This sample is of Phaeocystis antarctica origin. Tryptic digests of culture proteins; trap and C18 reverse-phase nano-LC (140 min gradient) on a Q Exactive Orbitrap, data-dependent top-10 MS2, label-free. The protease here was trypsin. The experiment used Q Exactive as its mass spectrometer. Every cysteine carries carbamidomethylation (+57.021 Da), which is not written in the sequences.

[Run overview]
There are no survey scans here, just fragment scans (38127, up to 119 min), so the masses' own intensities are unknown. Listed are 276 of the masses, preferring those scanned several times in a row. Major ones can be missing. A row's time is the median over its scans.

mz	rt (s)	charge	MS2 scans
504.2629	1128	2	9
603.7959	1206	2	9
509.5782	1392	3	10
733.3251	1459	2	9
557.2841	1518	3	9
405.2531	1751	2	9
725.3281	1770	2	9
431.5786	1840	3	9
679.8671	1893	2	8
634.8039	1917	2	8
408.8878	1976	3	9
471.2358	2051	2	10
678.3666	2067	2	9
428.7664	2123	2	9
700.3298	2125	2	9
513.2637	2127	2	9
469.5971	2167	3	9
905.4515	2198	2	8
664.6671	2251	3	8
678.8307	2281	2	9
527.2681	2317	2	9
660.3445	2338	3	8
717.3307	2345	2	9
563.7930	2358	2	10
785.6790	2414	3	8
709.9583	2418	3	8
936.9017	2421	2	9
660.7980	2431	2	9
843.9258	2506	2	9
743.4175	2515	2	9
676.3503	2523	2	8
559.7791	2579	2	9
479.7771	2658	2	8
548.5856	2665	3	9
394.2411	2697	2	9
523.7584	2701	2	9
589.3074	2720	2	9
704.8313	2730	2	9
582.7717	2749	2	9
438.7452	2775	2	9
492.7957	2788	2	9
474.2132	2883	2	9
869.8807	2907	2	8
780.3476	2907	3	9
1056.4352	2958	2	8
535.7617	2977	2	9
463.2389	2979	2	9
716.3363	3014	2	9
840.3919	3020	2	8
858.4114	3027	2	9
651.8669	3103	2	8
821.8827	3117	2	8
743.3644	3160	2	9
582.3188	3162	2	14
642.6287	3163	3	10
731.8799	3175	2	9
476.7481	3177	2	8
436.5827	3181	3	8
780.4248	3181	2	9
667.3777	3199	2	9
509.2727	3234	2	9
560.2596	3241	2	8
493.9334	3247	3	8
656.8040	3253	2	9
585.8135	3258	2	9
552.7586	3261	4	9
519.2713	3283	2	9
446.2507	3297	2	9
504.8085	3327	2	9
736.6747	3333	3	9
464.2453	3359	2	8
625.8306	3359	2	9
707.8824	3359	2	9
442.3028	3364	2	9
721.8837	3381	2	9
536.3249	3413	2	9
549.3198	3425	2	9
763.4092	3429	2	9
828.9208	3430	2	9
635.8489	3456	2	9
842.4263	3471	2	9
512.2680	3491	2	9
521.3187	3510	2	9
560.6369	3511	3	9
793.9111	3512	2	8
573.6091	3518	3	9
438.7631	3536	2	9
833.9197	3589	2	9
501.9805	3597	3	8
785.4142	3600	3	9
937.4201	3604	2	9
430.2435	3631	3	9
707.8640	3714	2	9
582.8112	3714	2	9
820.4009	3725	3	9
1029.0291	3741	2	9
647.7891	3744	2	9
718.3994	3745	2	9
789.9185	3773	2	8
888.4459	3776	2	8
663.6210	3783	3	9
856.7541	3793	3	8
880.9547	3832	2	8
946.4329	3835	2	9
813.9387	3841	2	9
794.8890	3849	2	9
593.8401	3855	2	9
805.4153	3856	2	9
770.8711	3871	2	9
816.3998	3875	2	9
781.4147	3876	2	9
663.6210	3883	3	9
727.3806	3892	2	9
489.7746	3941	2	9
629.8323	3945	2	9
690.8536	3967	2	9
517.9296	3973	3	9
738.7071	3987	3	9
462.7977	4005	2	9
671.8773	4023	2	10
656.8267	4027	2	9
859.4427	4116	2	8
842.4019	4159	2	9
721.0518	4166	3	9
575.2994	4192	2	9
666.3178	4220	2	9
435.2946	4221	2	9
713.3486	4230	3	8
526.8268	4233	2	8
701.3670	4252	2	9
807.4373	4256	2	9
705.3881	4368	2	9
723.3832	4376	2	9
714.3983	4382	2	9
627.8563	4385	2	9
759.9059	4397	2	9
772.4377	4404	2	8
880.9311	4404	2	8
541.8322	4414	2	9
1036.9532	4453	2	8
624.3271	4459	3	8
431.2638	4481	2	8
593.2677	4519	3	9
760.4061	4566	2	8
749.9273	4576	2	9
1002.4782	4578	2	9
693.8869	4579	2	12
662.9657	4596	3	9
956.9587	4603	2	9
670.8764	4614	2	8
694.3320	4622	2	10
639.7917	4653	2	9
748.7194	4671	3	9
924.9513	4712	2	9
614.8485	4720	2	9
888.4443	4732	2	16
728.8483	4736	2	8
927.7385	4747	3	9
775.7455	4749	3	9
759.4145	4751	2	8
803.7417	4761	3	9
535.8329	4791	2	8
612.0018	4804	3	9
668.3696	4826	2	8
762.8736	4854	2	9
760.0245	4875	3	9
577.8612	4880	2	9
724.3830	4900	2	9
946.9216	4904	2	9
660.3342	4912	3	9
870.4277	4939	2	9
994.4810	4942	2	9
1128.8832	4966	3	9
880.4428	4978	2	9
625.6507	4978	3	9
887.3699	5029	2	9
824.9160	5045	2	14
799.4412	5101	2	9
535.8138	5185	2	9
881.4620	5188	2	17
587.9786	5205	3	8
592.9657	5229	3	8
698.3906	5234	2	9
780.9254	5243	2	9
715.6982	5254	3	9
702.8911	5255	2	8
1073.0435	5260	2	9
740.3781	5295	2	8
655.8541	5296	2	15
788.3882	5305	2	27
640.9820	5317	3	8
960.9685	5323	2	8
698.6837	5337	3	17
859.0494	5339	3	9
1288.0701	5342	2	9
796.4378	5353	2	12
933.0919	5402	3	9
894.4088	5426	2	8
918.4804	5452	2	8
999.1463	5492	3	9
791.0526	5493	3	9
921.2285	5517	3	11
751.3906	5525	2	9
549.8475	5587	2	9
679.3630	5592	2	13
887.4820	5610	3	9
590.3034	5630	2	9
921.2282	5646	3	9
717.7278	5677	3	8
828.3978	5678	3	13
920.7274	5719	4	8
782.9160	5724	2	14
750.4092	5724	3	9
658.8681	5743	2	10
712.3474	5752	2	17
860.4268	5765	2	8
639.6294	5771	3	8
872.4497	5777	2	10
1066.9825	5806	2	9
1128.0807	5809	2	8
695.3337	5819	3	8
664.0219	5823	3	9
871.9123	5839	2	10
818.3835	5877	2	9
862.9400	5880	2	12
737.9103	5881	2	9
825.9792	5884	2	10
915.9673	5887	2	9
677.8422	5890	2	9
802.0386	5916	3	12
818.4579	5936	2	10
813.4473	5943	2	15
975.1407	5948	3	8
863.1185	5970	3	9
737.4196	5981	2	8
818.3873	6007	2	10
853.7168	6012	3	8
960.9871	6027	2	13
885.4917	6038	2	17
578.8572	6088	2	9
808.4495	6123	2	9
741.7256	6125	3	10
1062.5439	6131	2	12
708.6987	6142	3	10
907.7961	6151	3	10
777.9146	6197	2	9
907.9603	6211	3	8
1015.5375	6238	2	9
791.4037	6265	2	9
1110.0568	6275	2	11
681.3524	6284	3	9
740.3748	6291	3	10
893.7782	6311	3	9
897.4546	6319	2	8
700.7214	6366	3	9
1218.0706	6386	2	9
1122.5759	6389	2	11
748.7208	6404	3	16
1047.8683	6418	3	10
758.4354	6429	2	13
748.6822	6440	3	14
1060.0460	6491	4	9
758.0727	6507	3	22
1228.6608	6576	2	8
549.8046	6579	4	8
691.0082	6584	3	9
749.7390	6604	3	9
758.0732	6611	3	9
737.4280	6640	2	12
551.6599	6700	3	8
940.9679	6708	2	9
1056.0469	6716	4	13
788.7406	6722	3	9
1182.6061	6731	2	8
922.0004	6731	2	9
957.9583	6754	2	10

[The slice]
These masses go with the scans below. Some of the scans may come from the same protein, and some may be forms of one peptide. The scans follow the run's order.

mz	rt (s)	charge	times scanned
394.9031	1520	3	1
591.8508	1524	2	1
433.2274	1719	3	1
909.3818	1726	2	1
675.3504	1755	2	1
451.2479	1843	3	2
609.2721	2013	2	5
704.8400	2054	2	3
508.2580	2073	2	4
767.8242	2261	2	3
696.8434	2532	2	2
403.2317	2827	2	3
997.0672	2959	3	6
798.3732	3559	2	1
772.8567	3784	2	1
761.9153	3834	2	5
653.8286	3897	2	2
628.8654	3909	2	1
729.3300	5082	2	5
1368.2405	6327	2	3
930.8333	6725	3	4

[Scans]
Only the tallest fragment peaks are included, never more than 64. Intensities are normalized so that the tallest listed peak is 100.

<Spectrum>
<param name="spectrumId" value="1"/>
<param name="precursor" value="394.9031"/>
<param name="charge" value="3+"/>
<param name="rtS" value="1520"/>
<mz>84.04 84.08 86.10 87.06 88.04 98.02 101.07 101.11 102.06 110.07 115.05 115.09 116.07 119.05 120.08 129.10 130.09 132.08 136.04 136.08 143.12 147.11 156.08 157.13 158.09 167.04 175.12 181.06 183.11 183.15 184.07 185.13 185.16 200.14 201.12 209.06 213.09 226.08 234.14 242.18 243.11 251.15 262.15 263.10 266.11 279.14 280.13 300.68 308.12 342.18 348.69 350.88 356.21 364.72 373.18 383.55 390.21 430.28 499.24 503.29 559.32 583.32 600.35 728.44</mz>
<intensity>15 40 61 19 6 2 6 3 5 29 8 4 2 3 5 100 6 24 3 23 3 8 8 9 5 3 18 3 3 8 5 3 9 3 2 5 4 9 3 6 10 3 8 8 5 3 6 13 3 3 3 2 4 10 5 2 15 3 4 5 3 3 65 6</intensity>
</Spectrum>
Peaks accounted for: imm. Q-NH3 at 84.04, imm. K-NH3 at 84.08, imm. L/I at 86.10, a1 at 87.06, imm. Q at 101.07, imm. K at 101.11, y1-NH3 at 158.09, y1 at 175.12, b2-NH3 at 226.08, b2 at 243.11, y2 at 262.15, y5++ at 300.68, b3 at 342.18, y6-NH3++ at 356.21, y6++ at 364.72, y3-NH3 at 373.18, y3 at 390.21, y4 at 503.29, y5-NH3 at 583.32, y5 at 600.35, y6 at 728.44
Likeliest peptide: NQVLKPIQSR, 0.99
Protein: ATP synthase F0 subunit 4 (atp4, G9FIR3)

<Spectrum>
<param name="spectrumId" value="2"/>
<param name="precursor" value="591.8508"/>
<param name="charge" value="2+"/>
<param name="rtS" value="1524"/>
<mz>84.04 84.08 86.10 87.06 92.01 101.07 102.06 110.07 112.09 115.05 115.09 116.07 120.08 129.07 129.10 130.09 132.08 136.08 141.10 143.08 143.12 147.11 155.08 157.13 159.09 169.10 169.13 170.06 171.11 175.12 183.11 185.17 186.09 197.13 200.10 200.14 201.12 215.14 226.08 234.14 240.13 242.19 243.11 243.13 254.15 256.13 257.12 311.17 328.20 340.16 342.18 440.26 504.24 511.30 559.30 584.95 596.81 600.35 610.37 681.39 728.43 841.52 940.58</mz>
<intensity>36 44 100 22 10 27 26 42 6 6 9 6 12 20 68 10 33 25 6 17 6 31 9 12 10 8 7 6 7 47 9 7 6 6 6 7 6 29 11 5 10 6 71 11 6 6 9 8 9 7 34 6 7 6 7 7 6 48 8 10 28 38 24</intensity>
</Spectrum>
Same neutral mass as scan 1, in a different charge state and at about the same time. Recurring here: scan 1's b2, b3, y1 and y5.
Peaks accounted for: imm. Q-NH3 at 84.04, imm. K-NH3 at 84.08, imm. L/I at 86.10, a1 at 87.06, imm. Q at 101.07, imm. R-NH3 at 112.09, y1 at 175.12, b2-NH3 at 226.08, b2 at 243.11, b3 at 342.18, y5 at 600.35, y7 at 841.52
Likeliest peptide: NQVLKPIQSR, 0.99
Protein: ATP synthase F0 subunit 4 (atp4, G9FIR3)

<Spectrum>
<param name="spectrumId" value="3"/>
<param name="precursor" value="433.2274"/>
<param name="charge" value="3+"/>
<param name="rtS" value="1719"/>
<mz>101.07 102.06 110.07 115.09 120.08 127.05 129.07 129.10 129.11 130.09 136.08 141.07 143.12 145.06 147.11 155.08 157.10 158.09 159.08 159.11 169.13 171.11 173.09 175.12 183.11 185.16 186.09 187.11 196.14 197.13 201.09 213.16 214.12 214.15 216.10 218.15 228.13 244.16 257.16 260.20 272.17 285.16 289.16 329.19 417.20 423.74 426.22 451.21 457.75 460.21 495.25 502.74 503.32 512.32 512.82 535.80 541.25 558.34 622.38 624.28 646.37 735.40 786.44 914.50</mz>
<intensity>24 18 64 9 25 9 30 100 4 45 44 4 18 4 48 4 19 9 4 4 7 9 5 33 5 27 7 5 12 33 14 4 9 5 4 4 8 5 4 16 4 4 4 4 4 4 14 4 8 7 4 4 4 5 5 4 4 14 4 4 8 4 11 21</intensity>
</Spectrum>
Peaks accounted for: imm. Q at 101.07, imm. H at 110.07, imm. R at 129.11, y1-NH3 at 158.09, y1 at 175.12, a2 at 185.16, b2 at 213.16, y3 at 289.16, y4 at 426.22, y5 at 541.25, y6-CH4SO at 624.28
Likeliest peptide: LVQGLVM(+15.99)DHGGR, 0.65
Protein: T-complex protein 1 subunit zeta (PANT1444_LOCUS1413, A0A7S0DY82), if the peptide is right

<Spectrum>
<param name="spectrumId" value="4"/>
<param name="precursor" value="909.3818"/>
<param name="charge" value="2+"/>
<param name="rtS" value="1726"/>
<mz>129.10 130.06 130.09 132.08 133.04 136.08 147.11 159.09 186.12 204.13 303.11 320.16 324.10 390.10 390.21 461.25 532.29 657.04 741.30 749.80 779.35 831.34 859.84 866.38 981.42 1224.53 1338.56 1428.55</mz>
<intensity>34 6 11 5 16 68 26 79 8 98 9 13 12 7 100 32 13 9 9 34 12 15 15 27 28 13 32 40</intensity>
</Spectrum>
Peaks accounted for: a2 at 129.10, y1-NH3 at 130.09, imm. C(cam) at 133.04, imm. Y at 136.08, y1 at 147.11, imm. W at 159.09, y2-H2O at 186.12, y2 at 204.13, int CAA at 303.11, b3 at 320.16, int YC at 324.10, y3 at 390.21, y4 at 461.25, y5 at 532.29, y13-NH3++ at 741.30, y13++ at 749.80, y7 at 779.35, y14++ at 831.34, y15++ at 859.84, y8 at 866.38, y9 at 981.42, y11 at 1224.53, y12 at 1338.56, b13 at 1428.55
Likeliest peptide: VGYCNDKDSSCAAWGK, 0.99
Protein: ShKT domain-containing protein (PANT1444_LOCUS8995, A0A7S0EJK6)

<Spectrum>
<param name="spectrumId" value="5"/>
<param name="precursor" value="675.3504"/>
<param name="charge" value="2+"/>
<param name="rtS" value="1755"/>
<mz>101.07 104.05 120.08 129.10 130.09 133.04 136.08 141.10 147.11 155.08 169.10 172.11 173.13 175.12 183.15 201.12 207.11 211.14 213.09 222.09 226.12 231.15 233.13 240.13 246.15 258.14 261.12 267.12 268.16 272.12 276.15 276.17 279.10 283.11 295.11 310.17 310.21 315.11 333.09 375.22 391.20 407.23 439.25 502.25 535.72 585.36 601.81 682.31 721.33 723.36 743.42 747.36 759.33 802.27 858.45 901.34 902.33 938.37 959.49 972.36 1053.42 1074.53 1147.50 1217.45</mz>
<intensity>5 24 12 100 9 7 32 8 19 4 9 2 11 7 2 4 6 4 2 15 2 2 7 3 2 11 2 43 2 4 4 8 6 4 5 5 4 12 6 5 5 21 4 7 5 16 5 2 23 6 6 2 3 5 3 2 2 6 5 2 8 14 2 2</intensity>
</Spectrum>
Peaks accounted for: imm. F at 120.08, y1-H2O at 129.10, y1-NH3 at 130.09, y1 at 147.11, y2-H2O at 258.14, y2 at 276.15, b2 at 276.17, int PLV at 310.21, y3 at 375.22, b3 at 391.20, int PLVE at 439.25, y5 at 585.36, y11++ at 601.81, y7 at 743.42, y8 at 858.45, y9 at 959.49, b10 at 1074.53
Likeliest peptide: FKDTDGTPLVEK, 0.99
Protein: 6-phosphogluconate dehydrogenase, decarboxylating (PANT1444_LOCUS8760, A0A7S0EHA0)

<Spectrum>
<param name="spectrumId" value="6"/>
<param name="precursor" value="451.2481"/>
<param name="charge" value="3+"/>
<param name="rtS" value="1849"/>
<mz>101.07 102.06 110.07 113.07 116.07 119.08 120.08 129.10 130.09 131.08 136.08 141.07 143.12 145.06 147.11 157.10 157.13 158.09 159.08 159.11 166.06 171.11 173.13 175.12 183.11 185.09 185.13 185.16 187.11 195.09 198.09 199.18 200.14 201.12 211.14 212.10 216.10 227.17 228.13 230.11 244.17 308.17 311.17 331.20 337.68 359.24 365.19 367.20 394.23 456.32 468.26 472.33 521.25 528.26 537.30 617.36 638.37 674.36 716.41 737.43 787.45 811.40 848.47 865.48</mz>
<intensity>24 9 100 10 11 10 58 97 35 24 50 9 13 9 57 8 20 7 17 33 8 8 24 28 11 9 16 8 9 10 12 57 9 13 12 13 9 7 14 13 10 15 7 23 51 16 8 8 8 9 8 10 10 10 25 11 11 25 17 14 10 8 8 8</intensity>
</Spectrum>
Peaks accounted for: imm. Q at 101.07, imm. H at 110.07, y1-H2O at 129.10, y1-NH3 at 130.09, a2 at 131.08, b2-H2O at 141.07, y1 at 147.11, y3-H2O++ at 157.10, b2 at 159.08, b3-H2O at 198.09, int GAT-H2O at 212.10, b3 at 216.10, int GAT at 230.11, int GIH at 308.17, y6-NH3++ at 311.17, y3 at 331.20, y4 at 468.26, y6 at 638.37, y7 at 737.43, y8-NH3 at 848.47, y8 at 865.48
Likeliest peptide: ASGATVQVGIHPSK, 0.99
Protein: KOW domain-containing protein (PANT1444_LOCUS5084, A0A7S0HHD8)

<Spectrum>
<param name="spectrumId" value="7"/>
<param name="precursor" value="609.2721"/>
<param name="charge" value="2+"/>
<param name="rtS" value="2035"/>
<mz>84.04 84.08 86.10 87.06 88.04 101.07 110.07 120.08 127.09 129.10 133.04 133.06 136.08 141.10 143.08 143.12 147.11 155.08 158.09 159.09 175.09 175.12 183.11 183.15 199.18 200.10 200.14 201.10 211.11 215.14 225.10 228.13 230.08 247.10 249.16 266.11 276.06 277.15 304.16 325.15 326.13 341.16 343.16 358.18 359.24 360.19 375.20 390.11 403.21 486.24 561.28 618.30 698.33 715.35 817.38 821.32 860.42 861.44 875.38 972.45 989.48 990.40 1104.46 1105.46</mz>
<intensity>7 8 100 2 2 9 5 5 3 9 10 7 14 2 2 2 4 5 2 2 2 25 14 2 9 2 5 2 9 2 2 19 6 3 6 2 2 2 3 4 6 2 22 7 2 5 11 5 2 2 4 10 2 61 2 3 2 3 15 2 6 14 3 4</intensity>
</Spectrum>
Peaks accounted for: imm. E-H2O at 84.04, imm. L/I at 86.10, imm. N at 87.06, imm. D at 88.04, int PG-CO at 127.09, imm. C(cam) at 133.04, int PG at 155.08, y1-NH3 at 158.09, imm. W at 159.09, y1 at 175.12, a2 at 200.14, b2-NH3 at 211.11, b2 at 228.13, int ND at 230.08, int DC at 276.06, y2 at 304.16, b3-H2O at 325.15, b3-NH3 at 326.13, int PGW at 341.16, b3 at 343.16, y6++ at 358.18, y3 at 375.20, int NDC at 390.11, y4 at 561.28, y5 at 618.30, y6-NH3 at 698.33, y6 at 715.35, y7 at 875.38, y8 at 990.40, y9 at 1104.46
Likeliest peptide: LNDCPGWAER, 0.99
Protein: ShKT domain-containing protein (PANT1444_LOCUS8995, A0A7S0EJK6)

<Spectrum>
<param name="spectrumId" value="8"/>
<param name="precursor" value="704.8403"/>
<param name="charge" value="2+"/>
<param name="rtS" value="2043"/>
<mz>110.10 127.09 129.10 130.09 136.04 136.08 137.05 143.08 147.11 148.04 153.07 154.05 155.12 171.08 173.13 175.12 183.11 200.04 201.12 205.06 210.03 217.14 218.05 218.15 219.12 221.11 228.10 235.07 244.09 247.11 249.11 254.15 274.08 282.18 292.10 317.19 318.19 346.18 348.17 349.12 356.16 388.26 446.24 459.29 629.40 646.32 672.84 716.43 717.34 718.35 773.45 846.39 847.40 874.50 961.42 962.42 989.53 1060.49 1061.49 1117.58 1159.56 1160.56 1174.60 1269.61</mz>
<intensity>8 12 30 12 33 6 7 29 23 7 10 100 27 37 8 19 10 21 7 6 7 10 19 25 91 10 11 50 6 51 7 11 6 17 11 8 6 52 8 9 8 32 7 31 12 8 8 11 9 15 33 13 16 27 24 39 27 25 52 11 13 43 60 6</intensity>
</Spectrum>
Peaks accounted for: y1-H2O at 129.10, y1-NH3 at 130.09, y1 at 147.11, b2-CH4SO at 171.08, y2-NH3 at 201.12, y2 at 218.15, b3-CH4SO at 228.10, b2 at 235.07, int GAD at 244.09, b3-H2O at 274.08, b3 at 292.10, b4 at 349.12, b5-CH4SO at 356.16, y4 at 388.26, y5 at 459.29, y7 at 629.40, precursor-CH4SO++ at 672.84, y8 at 716.43, y9 at 773.45, y10 at 874.50, y11 at 989.53, y13 at 1117.58, y14 at 1174.60
Likeliest peptide: SM(+15.99)GGADTGSGIAGLAK, 0.99
Protein: Mitochondrial carrier protein (PANT1444_LOCUS5938, A0A7S0EB55)

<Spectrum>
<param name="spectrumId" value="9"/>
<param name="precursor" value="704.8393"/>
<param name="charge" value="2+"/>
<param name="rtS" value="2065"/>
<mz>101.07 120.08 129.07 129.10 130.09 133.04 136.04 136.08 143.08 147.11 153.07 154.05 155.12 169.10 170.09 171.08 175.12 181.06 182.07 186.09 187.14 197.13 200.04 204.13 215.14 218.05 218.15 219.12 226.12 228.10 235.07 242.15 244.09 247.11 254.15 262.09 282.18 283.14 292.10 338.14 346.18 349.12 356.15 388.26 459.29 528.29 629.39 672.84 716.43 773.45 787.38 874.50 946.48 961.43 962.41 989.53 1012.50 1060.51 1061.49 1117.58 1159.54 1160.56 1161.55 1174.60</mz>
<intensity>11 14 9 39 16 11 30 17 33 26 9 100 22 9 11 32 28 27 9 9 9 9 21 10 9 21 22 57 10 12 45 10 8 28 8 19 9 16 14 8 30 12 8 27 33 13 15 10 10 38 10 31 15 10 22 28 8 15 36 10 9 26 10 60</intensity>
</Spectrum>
Same precursor as scan 8 and at about the same time. Recurring here: scan 8's y5, y7, y8, y9, y10, y11, y13 and y14.
Peaks accounted for: y1-H2O at 129.10, y1-NH3 at 130.09, y1 at 147.11, b2-CH4SO at 171.08, int GGA at 186.09, y2 at 218.15, b3-CH4SO at 228.10, b2 at 235.07, int GIA at 242.15, int GAD at 244.09, int M(+15.99)GG at 262.09, b3 at 292.10, b4 at 349.12, b5-CH4SO at 356.15, y4 at 388.26, y5 at 459.29, y7 at 629.39, precursor-CH4SO++ at 672.84, y8 at 716.43, y9 at 773.45, y10 at 874.50, y11 at 989.53, y13 at 1117.58, y14 at 1174.60
Likeliest peptide: SM(+15.99)GGADTGSGIAGLAK, 0.99
Protein: Mitochondrial carrier protein (PANT1444_LOCUS5938, A0A7S0EB55)

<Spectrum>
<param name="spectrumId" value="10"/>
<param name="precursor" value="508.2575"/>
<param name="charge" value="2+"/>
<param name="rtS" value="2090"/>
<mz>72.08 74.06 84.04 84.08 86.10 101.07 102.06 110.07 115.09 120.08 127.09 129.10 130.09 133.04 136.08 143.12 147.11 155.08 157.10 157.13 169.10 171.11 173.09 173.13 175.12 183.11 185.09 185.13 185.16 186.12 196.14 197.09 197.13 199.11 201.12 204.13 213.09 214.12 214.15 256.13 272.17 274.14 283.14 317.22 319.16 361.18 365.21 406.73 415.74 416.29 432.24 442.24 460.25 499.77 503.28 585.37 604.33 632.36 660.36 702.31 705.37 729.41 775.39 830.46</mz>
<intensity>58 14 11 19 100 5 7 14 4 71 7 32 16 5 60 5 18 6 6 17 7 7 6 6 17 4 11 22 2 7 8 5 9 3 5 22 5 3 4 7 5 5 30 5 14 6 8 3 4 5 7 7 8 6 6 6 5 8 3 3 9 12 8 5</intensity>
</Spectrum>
Peaks accounted for: imm. T at 74.06, imm. K-NH3 at 84.08, imm. L/I at 86.10, imm. F at 120.08, y1-H2O at 129.10, y1-NH3 at 130.09, imm. Y at 136.08, y1 at 147.11, int TA-H2O at 155.08, int AI-CO at 157.13, int TA at 173.09, int AI at 185.13, y2-H2O at 186.12, y2 at 204.13, int TTA-H2O at 256.13, int TTA at 274.14, a2 at 283.14, y3 at 319.16, y4 at 432.24, y5 at 503.28, y6 at 604.33, y7 at 705.37
Likeliest peptide: FYTTAIDGK, 0.99
Protein: ShKT domain-containing protein (PANT1444_LOCUS8995, A0A7S0EJK6)

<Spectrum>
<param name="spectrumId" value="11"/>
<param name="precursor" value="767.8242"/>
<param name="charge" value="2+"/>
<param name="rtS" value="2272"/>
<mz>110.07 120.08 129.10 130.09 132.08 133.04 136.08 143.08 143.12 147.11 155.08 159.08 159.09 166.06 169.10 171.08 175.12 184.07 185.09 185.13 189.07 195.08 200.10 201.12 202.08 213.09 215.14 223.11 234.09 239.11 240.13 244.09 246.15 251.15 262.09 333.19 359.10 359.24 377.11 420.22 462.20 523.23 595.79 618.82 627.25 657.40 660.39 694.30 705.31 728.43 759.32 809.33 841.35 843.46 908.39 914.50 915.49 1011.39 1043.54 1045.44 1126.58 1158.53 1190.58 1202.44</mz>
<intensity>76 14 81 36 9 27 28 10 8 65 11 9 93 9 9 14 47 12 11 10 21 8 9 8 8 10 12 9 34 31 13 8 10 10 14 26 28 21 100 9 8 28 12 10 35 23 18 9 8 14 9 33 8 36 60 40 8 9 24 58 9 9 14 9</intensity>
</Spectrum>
Peaks accounted for: imm. H at 110.07, y1-H2O at 129.10, y1-NH3 at 130.09, a1 at 133.04, y1 at 147.11, imm. W at 159.09, int NS-H2O at 184.07, int NS at 202.08, a2 at 234.09, int IH at 251.15, b2 at 262.09, y2 at 333.19, b3-H2O at 359.10, b3 at 377.11, y3 at 420.22, y8++ at 523.23, b5 at 627.25, y5 at 694.30, precursor-NH3++ at 759.32, y6 at 809.33, b7 at 841.35, y7 at 908.39, y8 at 1045.44, y9 at 1158.53
Likeliest peptide: CTDIHVDCNSWK, 0.99
Protein: ShKT domain-containing protein (PANT1444_LOCUS8995, A0A7S0EJK6)

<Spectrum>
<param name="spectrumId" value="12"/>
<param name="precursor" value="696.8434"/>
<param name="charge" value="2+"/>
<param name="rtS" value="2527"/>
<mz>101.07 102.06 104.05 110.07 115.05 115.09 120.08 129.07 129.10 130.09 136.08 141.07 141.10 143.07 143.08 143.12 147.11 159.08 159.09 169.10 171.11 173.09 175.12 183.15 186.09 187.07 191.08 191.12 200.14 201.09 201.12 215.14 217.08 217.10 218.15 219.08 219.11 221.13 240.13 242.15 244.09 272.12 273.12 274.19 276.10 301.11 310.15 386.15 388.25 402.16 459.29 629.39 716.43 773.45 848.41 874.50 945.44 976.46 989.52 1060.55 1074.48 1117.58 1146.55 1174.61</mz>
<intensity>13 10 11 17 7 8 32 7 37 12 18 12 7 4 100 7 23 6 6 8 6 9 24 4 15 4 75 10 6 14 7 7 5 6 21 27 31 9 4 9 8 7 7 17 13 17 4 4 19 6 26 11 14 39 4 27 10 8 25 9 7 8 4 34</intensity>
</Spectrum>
Compared with scan 9, the neutral mass is about 15.99 Da lighter. Shared peaks include scan 9's y5, y7, y8, y9, y10, y11, y13 and y14. Moved by the same mass: scan 9's b2 to 219.08, b3 to 276.10.
Peaks accounted for: int GA-CO at 101.07, imm. M at 104.05, int GG at 115.05, int GA at 129.07, y1-H2O at 129.10, y1-NH3 at 130.09, int TG-H2O at 141.07, int GI-CO at 143.12, y1 at 147.11, int TG at 159.08, int GI at 171.11, int GGA at 186.09, int AD at 187.07, a2 at 191.08, y2-H2O at 200.14, y2-NH3 at 201.12, int DT at 217.08, y2 at 218.15, b2 at 219.08, int GIA at 242.15, int GAD at 244.09, b3 at 276.10, int GGAD at 301.11, b5-H2O at 386.15, y4 at 388.25, y5 at 459.29, y7 at 629.39, y8 at 716.43, y9 at 773.45, y10 at 874.50, y11 at 989.52, y12 at 1060.55, y13 at 1117.58, y14 at 1174.61
Likeliest peptide: SMGGADTGSGIAGLAK, 0.99
Protein: Mitochondrial carrier protein (PANT1444_LOCUS5938, A0A7S0EB55)

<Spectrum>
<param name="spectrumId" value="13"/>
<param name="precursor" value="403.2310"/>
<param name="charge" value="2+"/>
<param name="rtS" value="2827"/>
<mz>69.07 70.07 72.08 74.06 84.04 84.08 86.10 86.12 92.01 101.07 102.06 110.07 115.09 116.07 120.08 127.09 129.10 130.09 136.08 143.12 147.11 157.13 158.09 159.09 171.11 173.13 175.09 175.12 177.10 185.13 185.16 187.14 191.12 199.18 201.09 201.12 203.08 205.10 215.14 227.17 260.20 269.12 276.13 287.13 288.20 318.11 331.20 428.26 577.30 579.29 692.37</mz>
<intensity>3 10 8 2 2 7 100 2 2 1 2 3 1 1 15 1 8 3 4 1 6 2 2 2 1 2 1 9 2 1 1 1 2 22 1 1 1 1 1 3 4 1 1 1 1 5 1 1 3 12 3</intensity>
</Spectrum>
Peaks accounted for: imm. E-H2O at 84.04, imm. L/I at 86.10, imm. E at 102.06, imm. F at 120.08, int LG-CO at 143.12, y1-NH3 at 158.09, int LG at 171.11, y1 at 175.12, int GF-CO at 177.10, a2 at 199.18, int AE at 201.09, int GF at 205.10, b2 at 227.17, int GFA at 276.13, y2-NH3 at 287.13, y5 at 579.29, y6 at 692.37
Likeliest peptide: ILGFAER, 0.85
Protein: T-complex protein 1 subunit zeta (PANT1444_LOCUS1413, A0A7S0DY82)

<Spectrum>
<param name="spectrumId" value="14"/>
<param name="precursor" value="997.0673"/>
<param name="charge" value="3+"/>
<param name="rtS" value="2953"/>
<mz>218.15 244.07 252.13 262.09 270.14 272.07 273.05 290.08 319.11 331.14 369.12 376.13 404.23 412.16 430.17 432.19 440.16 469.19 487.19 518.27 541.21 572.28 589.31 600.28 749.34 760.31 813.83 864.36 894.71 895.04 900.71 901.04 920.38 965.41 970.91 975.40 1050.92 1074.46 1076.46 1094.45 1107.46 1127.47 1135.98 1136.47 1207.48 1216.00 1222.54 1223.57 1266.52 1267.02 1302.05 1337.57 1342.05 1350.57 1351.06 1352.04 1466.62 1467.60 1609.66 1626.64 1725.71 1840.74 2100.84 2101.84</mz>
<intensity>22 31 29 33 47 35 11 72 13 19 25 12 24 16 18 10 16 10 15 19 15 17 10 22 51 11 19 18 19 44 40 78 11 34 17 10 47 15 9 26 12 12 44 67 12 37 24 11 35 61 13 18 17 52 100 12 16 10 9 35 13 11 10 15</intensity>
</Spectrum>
Peaks accounted for: a2 at 262.09, b2-H2O at 272.07, b2 at 290.08, b3-H2O at 369.12, b4-H2O at 440.16, b5-H2O at 541.21, y13++ at 813.83, y23+++ at 900.71, y23+++ iso1 at 901.04, y15++ at 920.38, y16++ at 970.91, y17++ at 1050.92, y9 at 1094.45, y18++ at 1107.46, y19-NH3++ at 1127.47, y19++ at 1135.98, y19++ iso1 at 1136.47, y20-NH3++ at 1207.48, y20++ at 1216.00, y10 at 1222.54, y21++ at 1266.52, y21++ iso1 at 1267.02, y22++ at 1302.05, y11 at 1337.57, y23-NH3++ at 1342.05, y23++ at 1350.57, y23++ iso1 at 1351.06, y12 at 1466.62, y13 at 1626.64, y14 at 1725.71, y17 at 2100.84, y17 iso1 at 2101.84
Likeliest peptide: ECPATCGICTNVCEDKETDCANWAQ, 0.90
Protein: ShKT domain-containing protein (PANT1444_LOCUS8995, A0A7S0EJK6)

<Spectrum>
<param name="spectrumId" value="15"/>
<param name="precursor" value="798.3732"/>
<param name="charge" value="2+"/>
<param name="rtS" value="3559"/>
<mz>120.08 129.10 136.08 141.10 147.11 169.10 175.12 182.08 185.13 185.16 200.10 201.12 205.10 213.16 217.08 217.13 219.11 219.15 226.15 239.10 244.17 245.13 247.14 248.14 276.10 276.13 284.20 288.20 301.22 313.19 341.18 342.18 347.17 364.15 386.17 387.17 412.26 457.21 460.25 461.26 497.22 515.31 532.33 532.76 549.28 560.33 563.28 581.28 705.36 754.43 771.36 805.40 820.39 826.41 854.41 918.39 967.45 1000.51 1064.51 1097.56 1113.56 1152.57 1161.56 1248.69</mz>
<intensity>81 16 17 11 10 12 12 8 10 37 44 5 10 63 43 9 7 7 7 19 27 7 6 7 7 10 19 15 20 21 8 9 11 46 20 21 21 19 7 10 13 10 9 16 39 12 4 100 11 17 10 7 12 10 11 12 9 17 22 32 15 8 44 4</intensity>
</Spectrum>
Peaks accounted for: imm. F at 120.08, y1-H2O at 129.10, y1 at 147.11, b2 at 217.08, y2-H2O at 226.15, y2 at 244.17, int PPF at 342.18, b3 at 364.15, int PPFD at 457.21, y10++ at 532.76, y11-CH4SO++ at 549.28, y5 at 563.28, y11++ at 581.28, y7 at 705.36, y8 at 820.39, y9 at 967.45, y10-CH4SO at 1000.51, y10 at 1064.51, y11-CH4SO at 1097.56, y11 at 1161.56
Likeliest peptide: TDFAPPFDAATAM(+15.99)PK, 0.99
Protein: NADH:quinone oxidoreductase/Mrp antiporter transmembrane domain-containing protein (PANT1444_LOCUS1228, A0A7S0HC62)

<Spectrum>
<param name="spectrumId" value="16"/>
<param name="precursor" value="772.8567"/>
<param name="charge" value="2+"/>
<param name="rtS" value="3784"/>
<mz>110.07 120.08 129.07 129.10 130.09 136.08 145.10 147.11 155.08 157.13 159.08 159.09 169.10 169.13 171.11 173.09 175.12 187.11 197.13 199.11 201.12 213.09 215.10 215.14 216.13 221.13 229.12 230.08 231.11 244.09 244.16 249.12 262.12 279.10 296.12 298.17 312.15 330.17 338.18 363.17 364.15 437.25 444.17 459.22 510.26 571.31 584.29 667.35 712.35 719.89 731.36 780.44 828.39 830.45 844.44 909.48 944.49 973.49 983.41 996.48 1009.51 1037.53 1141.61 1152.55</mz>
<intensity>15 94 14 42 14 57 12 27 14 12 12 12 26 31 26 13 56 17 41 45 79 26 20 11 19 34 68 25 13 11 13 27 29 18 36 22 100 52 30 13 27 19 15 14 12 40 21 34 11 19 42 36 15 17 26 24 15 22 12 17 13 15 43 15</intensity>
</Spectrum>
Peaks accounted for: imm. F at 120.08, imm. Y at 136.08, y1 at 175.12, a2 at 187.11, b2 at 215.10, y2 at 338.18, y3 at 437.25, b4 at 444.17, y4 at 584.29, y5-CH4SO at 667.35, y5 at 731.36, y6-CH4SO at 780.44, y6 at 844.44, y7-CH4SO at 909.48, y7 at 973.49
Likeliest peptide: VDNDQELFM(+15.99)VYR, 0.99
Protein: Ubiquitin-like domain-containing protein (PANT1444_LOCUS3775, A0A7S0E4K5)

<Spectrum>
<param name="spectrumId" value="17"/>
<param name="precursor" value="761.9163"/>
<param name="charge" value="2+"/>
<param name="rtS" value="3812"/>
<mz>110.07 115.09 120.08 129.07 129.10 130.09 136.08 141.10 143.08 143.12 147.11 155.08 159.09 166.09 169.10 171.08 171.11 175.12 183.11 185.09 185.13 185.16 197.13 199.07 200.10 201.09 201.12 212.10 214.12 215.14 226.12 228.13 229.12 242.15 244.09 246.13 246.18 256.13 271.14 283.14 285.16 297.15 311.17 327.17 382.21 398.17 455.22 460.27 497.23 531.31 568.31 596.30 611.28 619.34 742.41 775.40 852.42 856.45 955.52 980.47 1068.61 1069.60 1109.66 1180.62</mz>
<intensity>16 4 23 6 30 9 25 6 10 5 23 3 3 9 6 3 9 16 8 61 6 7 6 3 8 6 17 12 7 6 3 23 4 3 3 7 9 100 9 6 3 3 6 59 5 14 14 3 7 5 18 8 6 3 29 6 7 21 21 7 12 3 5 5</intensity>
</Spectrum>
Peaks accounted for: int AA-CO at 115.09, y1-H2O at 129.10, y1-NH3 at 130.09, int AA at 143.08, y1 at 147.11, b2 at 185.09, int AQ at 200.10, int NP at 212.10, int VN at 214.12, a3 at 228.13, int QL at 242.15, y2 at 246.18, b3 at 256.13, int AAQ at 271.14, int PNA at 283.14, int VNP at 311.17, b4 at 327.17, int PNAD at 398.17, b5 at 455.22, y4 at 460.27, int PNADV at 497.23, y5 at 531.31, b6 at 568.31, int PNADVV at 596.30, y7 at 742.41, y8 at 856.45, y9 at 955.52
Likeliest peptide: (+42.01)-AAAAQLVNPNADVVK, 0.99
Protein: T-complex protein 1 subunit zeta (PANT1444_LOCUS1413, A0A7S0DY82)

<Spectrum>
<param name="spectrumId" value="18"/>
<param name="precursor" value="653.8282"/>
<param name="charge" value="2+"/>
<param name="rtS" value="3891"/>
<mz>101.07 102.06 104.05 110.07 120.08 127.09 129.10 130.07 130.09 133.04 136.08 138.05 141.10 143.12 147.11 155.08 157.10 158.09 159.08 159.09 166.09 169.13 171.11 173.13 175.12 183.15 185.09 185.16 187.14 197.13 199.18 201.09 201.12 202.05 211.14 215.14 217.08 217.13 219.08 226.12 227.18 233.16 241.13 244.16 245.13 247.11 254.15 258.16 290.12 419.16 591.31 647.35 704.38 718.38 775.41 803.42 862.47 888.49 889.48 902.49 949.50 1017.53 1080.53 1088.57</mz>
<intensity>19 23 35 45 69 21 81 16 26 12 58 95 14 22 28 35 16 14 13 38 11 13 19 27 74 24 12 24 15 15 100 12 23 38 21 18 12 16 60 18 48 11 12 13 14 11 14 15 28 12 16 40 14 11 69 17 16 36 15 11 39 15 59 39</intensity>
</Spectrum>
Peaks accounted for: imm. E at 102.06, imm. M at 104.05, imm. F at 120.08, b2-CH4SO at 155.08, y1-NH3 at 158.09, y1 at 175.12, b2 at 219.08, b3-CH4SO at 226.12, b3 at 290.12, b4 at 419.16, y5 at 647.35, y7 at 775.41, y8 at 888.49, y10 at 1088.57
Likeliest peptide: AM(+15.99)AELGAPFLDR, 0.99
Protein: NADH:quinone oxidoreductase/Mrp antiporter transmembrane domain-containing protein (PANT1444_LOCUS1228, A0A7S0HC62)

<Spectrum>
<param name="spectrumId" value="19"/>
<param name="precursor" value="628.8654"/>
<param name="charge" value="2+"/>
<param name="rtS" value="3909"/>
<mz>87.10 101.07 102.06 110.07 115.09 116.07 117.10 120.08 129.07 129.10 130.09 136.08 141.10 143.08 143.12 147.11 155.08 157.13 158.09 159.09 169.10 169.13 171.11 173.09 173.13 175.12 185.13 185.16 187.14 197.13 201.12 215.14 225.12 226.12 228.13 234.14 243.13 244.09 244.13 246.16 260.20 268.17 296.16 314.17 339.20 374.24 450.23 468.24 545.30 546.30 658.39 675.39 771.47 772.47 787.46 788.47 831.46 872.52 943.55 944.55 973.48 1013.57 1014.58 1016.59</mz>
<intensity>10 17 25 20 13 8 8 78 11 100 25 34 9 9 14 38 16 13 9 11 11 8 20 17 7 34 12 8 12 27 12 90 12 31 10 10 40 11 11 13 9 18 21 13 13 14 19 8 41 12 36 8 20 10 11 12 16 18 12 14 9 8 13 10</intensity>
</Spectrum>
Peaks accounted for: a1 at 102.06, y1-H2O at 129.10, y1-NH3 at 130.09, y1 at 147.11, a2 at 215.14, b2-H2O at 225.12, int AAT-H2O at 226.12, int GGI at 228.13, b2 at 243.13, int AAT at 244.13, y2 at 260.20, b3-H2O at 296.16, b3 at 314.17, y4 at 374.24, b5-H2O at 468.24, y6 at 545.30, y7 at 658.39, y8 at 771.47, y9 at 872.52, y10 at 943.55, y10 iso1 at 944.55, y11 at 1014.58
Likeliest peptide: ELAATLLGNGGIK, 0.99
Protein: 6-phosphogluconate dehydrogenase, decarboxylating (PANT1444_LOCUS8760, A0A7S0EHA0)

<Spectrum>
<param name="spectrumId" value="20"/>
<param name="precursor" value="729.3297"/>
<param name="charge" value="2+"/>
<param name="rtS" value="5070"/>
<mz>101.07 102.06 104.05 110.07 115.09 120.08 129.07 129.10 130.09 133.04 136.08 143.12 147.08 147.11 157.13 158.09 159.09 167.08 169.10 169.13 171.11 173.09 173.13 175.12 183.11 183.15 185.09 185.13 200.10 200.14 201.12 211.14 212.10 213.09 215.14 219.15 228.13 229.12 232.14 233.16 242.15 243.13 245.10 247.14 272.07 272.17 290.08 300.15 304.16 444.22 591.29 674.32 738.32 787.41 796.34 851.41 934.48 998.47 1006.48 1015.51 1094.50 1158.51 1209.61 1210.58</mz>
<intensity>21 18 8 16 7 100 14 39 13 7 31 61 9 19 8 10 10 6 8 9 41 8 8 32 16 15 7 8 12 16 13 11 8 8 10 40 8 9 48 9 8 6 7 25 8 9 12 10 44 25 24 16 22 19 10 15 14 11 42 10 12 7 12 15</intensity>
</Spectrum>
Peaks accounted for: no ion series assigned
Likeliest peptide: unknown

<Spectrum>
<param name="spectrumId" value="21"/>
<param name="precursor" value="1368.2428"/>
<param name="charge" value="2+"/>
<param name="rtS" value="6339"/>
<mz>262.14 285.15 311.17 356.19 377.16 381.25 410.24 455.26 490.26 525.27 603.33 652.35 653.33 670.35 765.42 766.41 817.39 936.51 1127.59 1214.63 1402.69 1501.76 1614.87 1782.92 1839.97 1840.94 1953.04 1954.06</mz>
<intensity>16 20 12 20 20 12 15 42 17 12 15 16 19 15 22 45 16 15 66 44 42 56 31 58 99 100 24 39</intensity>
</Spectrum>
Peaks accounted for: no ion series assigned
Likeliest peptide: no confident match

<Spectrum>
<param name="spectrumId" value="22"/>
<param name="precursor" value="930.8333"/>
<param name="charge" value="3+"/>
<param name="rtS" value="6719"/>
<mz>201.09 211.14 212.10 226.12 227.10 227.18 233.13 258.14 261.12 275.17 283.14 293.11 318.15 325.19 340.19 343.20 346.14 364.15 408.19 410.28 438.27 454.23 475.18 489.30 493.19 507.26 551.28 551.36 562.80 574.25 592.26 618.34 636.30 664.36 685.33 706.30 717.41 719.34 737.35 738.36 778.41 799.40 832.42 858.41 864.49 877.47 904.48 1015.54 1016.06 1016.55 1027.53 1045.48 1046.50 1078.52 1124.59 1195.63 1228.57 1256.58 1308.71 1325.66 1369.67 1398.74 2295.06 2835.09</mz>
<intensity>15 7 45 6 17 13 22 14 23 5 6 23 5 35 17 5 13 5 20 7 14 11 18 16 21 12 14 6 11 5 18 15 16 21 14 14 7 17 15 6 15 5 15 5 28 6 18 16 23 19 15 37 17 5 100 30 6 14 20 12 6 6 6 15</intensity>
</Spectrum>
Peaks accounted for: b2 at 201.09, int LP at 211.14, int NP at 212.10, int PE at 227.10, int LL at 227.18, int PY-CO at 233.13, y2-NH3 at 258.14, int PY at 261.12, y2 at 275.17, int YE at 293.11, int LPN at 325.19, int PEL at 340.19, b3-H2O at 346.14, b3 at 364.15, int PYF at 408.19, int LPNL at 438.27, b4-H2O at 475.18, y4 at 489.30, b4 at 493.19, int PYFV at 507.26, int PELPN at 551.28, y9++ at 562.80, b5-H2O at 574.25, b5 at 592.26, y5 at 618.34, int PYFVE at 636.30, int PELPNL at 664.36, b6 at 706.30, y6 at 717.41, int PYFVET at 737.35, y7 at 864.49, y8 at 1027.53, b9 at 1045.48, y9 at 1124.59, y10 at 1195.63, a11 at 1228.57, b11 at 1256.58, y11 at 1308.71, b12 at 1369.67
Likeliest peptide: EAYEVNPELPNLLLAPYFVETIQK, 0.90
Protein: 6-phosphogluconate dehydrogenase, decarboxylating (PANT1444_LOCUS8760, A0A7S0EHA0)

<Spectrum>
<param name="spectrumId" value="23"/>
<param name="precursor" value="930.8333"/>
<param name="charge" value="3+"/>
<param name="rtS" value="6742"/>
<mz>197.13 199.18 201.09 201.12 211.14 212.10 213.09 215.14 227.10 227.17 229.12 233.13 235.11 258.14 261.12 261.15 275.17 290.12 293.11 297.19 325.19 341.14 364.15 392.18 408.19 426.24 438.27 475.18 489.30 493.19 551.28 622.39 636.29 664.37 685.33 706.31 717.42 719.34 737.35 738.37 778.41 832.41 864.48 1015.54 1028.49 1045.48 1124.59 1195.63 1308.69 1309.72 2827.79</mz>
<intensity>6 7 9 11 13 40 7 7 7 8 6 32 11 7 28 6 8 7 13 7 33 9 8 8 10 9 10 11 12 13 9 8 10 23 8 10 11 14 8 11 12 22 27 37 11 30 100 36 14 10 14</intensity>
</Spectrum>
Same precursor as scan 22 and at about the same time. The peaks in common include that scan's b9, y2, y4, y6, y7, y9, y10 and y11.
Peaks accounted for: b2 at 201.09, y2-NH3 at 258.14, y2 at 275.17, int LPN at 325.19, int NPE at 341.14, b3 at 364.15, int YEV at 392.18, int PYF at 408.19, int LPNL at 438.27, b4-H2O at 475.18, y4 at 489.30, b4 at 493.19, int PELPN at 551.28, int PNLLLA at 622.39, int PELPNL at 664.37, b6 at 706.31, y6 at 717.42, int PYFVET at 737.35, y7 at 864.48, b9 at 1045.48, y9 at 1124.59, y10 at 1195.63, y11 at 1308.69
Likeliest peptide: EAYEVNPELPNLLLAPYFVETIQK, 0.90
Protein: 6-phosphogluconate dehydrogenase, decarboxylating (PANT1444_LOCUS8760, A0A7S0EHA0)

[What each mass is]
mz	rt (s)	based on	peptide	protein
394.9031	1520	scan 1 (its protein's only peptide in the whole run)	NQVLKPIQSR	atp4 (rests on one peptide)
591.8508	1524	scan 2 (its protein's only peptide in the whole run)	NQVLKPIQSR	atp4 (rests on one peptide)
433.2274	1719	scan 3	LVQGLVM(+15.99)DHGGR (uncertain)	T-complex protein 1 subunit zeta (A0A7S0DY82), if the peptide is right
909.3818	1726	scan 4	VGYCNDKDSSCAAWGK	ShKT domain-containing protein (A0A7S0EJK6)
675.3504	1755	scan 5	FKDTDGTPLVEK	6-phosphogluconate dehydrogenase, decarboxylating (A0A7S0EHA0)
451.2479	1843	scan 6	ASGATVQVGIHPSK	KOW domain-containing protein (A0A7S0HHD8)
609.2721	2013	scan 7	LNDCPGWAER	ShKT domain-containing protein (A0A7S0EJK6)
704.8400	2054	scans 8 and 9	SM(+15.99)GGADTGSGIAGLAK	Mitochondrial carrier protein (A0A7S0EB55)
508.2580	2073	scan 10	FYTTAIDGK	ShKT domain-containing protein (A0A7S0EJK6)
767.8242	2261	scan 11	CTDIHVDCNSWK	ShKT domain-containing protein (A0A7S0EJK6)
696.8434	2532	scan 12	SMGGADTGSGIAGLAK	Mitochondrial carrier protein (A0A7S0EB55)
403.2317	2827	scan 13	ILGFAER	T-complex protein 1 subunit zeta (A0A7S0DY82)
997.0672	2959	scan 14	ECPATCGICTNVCEDKETDCANWAQ	ShKT domain-containing protein (A0A7S0EJK6)
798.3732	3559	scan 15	TDFAPPFDAATAM(+15.99)PK	NADH:quinone oxidoreductase/Mrp antiporter transmembrane domain-containing protein (A0A7S0HC62)
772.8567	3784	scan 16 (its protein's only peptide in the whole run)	VDNDQELFM(+15.99)VYR	Ubiquitin-like domain-containing protein (A0A7S0E4K5) (rests on one peptide)
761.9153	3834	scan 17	(+42.01)-AAAAQLVNPNADVVK	T-complex protein 1 subunit zeta (A0A7S0DY82)
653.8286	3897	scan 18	AM(+15.99)AELGAPFLDR	NADH:quinone oxidoreductase/Mrp antiporter transmembrane domain-containing protein (A0A7S0HC62)
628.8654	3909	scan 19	ELAATLLGNGGIK	6-phosphogluconate dehydrogenase, decarboxylating (A0A7S0EHA0)
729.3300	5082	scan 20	unlabelled	-
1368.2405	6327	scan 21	unlabelled	-
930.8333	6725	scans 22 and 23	EAYEVNPELPNLLLAPYFVETIQK	6-phosphogluconate dehydrogenase, decarboxylating (A0A7S0EHA0)

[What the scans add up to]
- Scans 4, 7, 10, 11 and 14: 5 peptides of ShKT domain-containing protein (PANT1444_LOCUS8995, A0A7S0EJK6). These scans cover residues 30-45, 110-121, 152-161, 222-246 and 274-282 of its 287 residues.
- Scans 5, 19, 22 and 23: 3 peptides of 6-phosphogluconate dehydrogenase, decarboxylating (PANT1444_LOCUS8760, A0A7S0EHA0). These scans cover residues 262-273, 318-330 and 401-424 of its 506 residues.
- Scans 13 and 17: 2 peptides of T-complex protein 1 subunit zeta (PANT1444_LOCUS1413, A0A7S0DY82). These scans cover residues 2-16 and 348-354 of its 535 residues. Scan 3 may belong here too.
- Scans 15 and 18: 2 peptides of NADH:quinone oxidoreductase/Mrp antiporter transmembrane domain-containing protein (PANT1444_LOCUS1228, A0A7S0HC62). These scans cover residues 164-175 and 542-556 of its 1337 residues.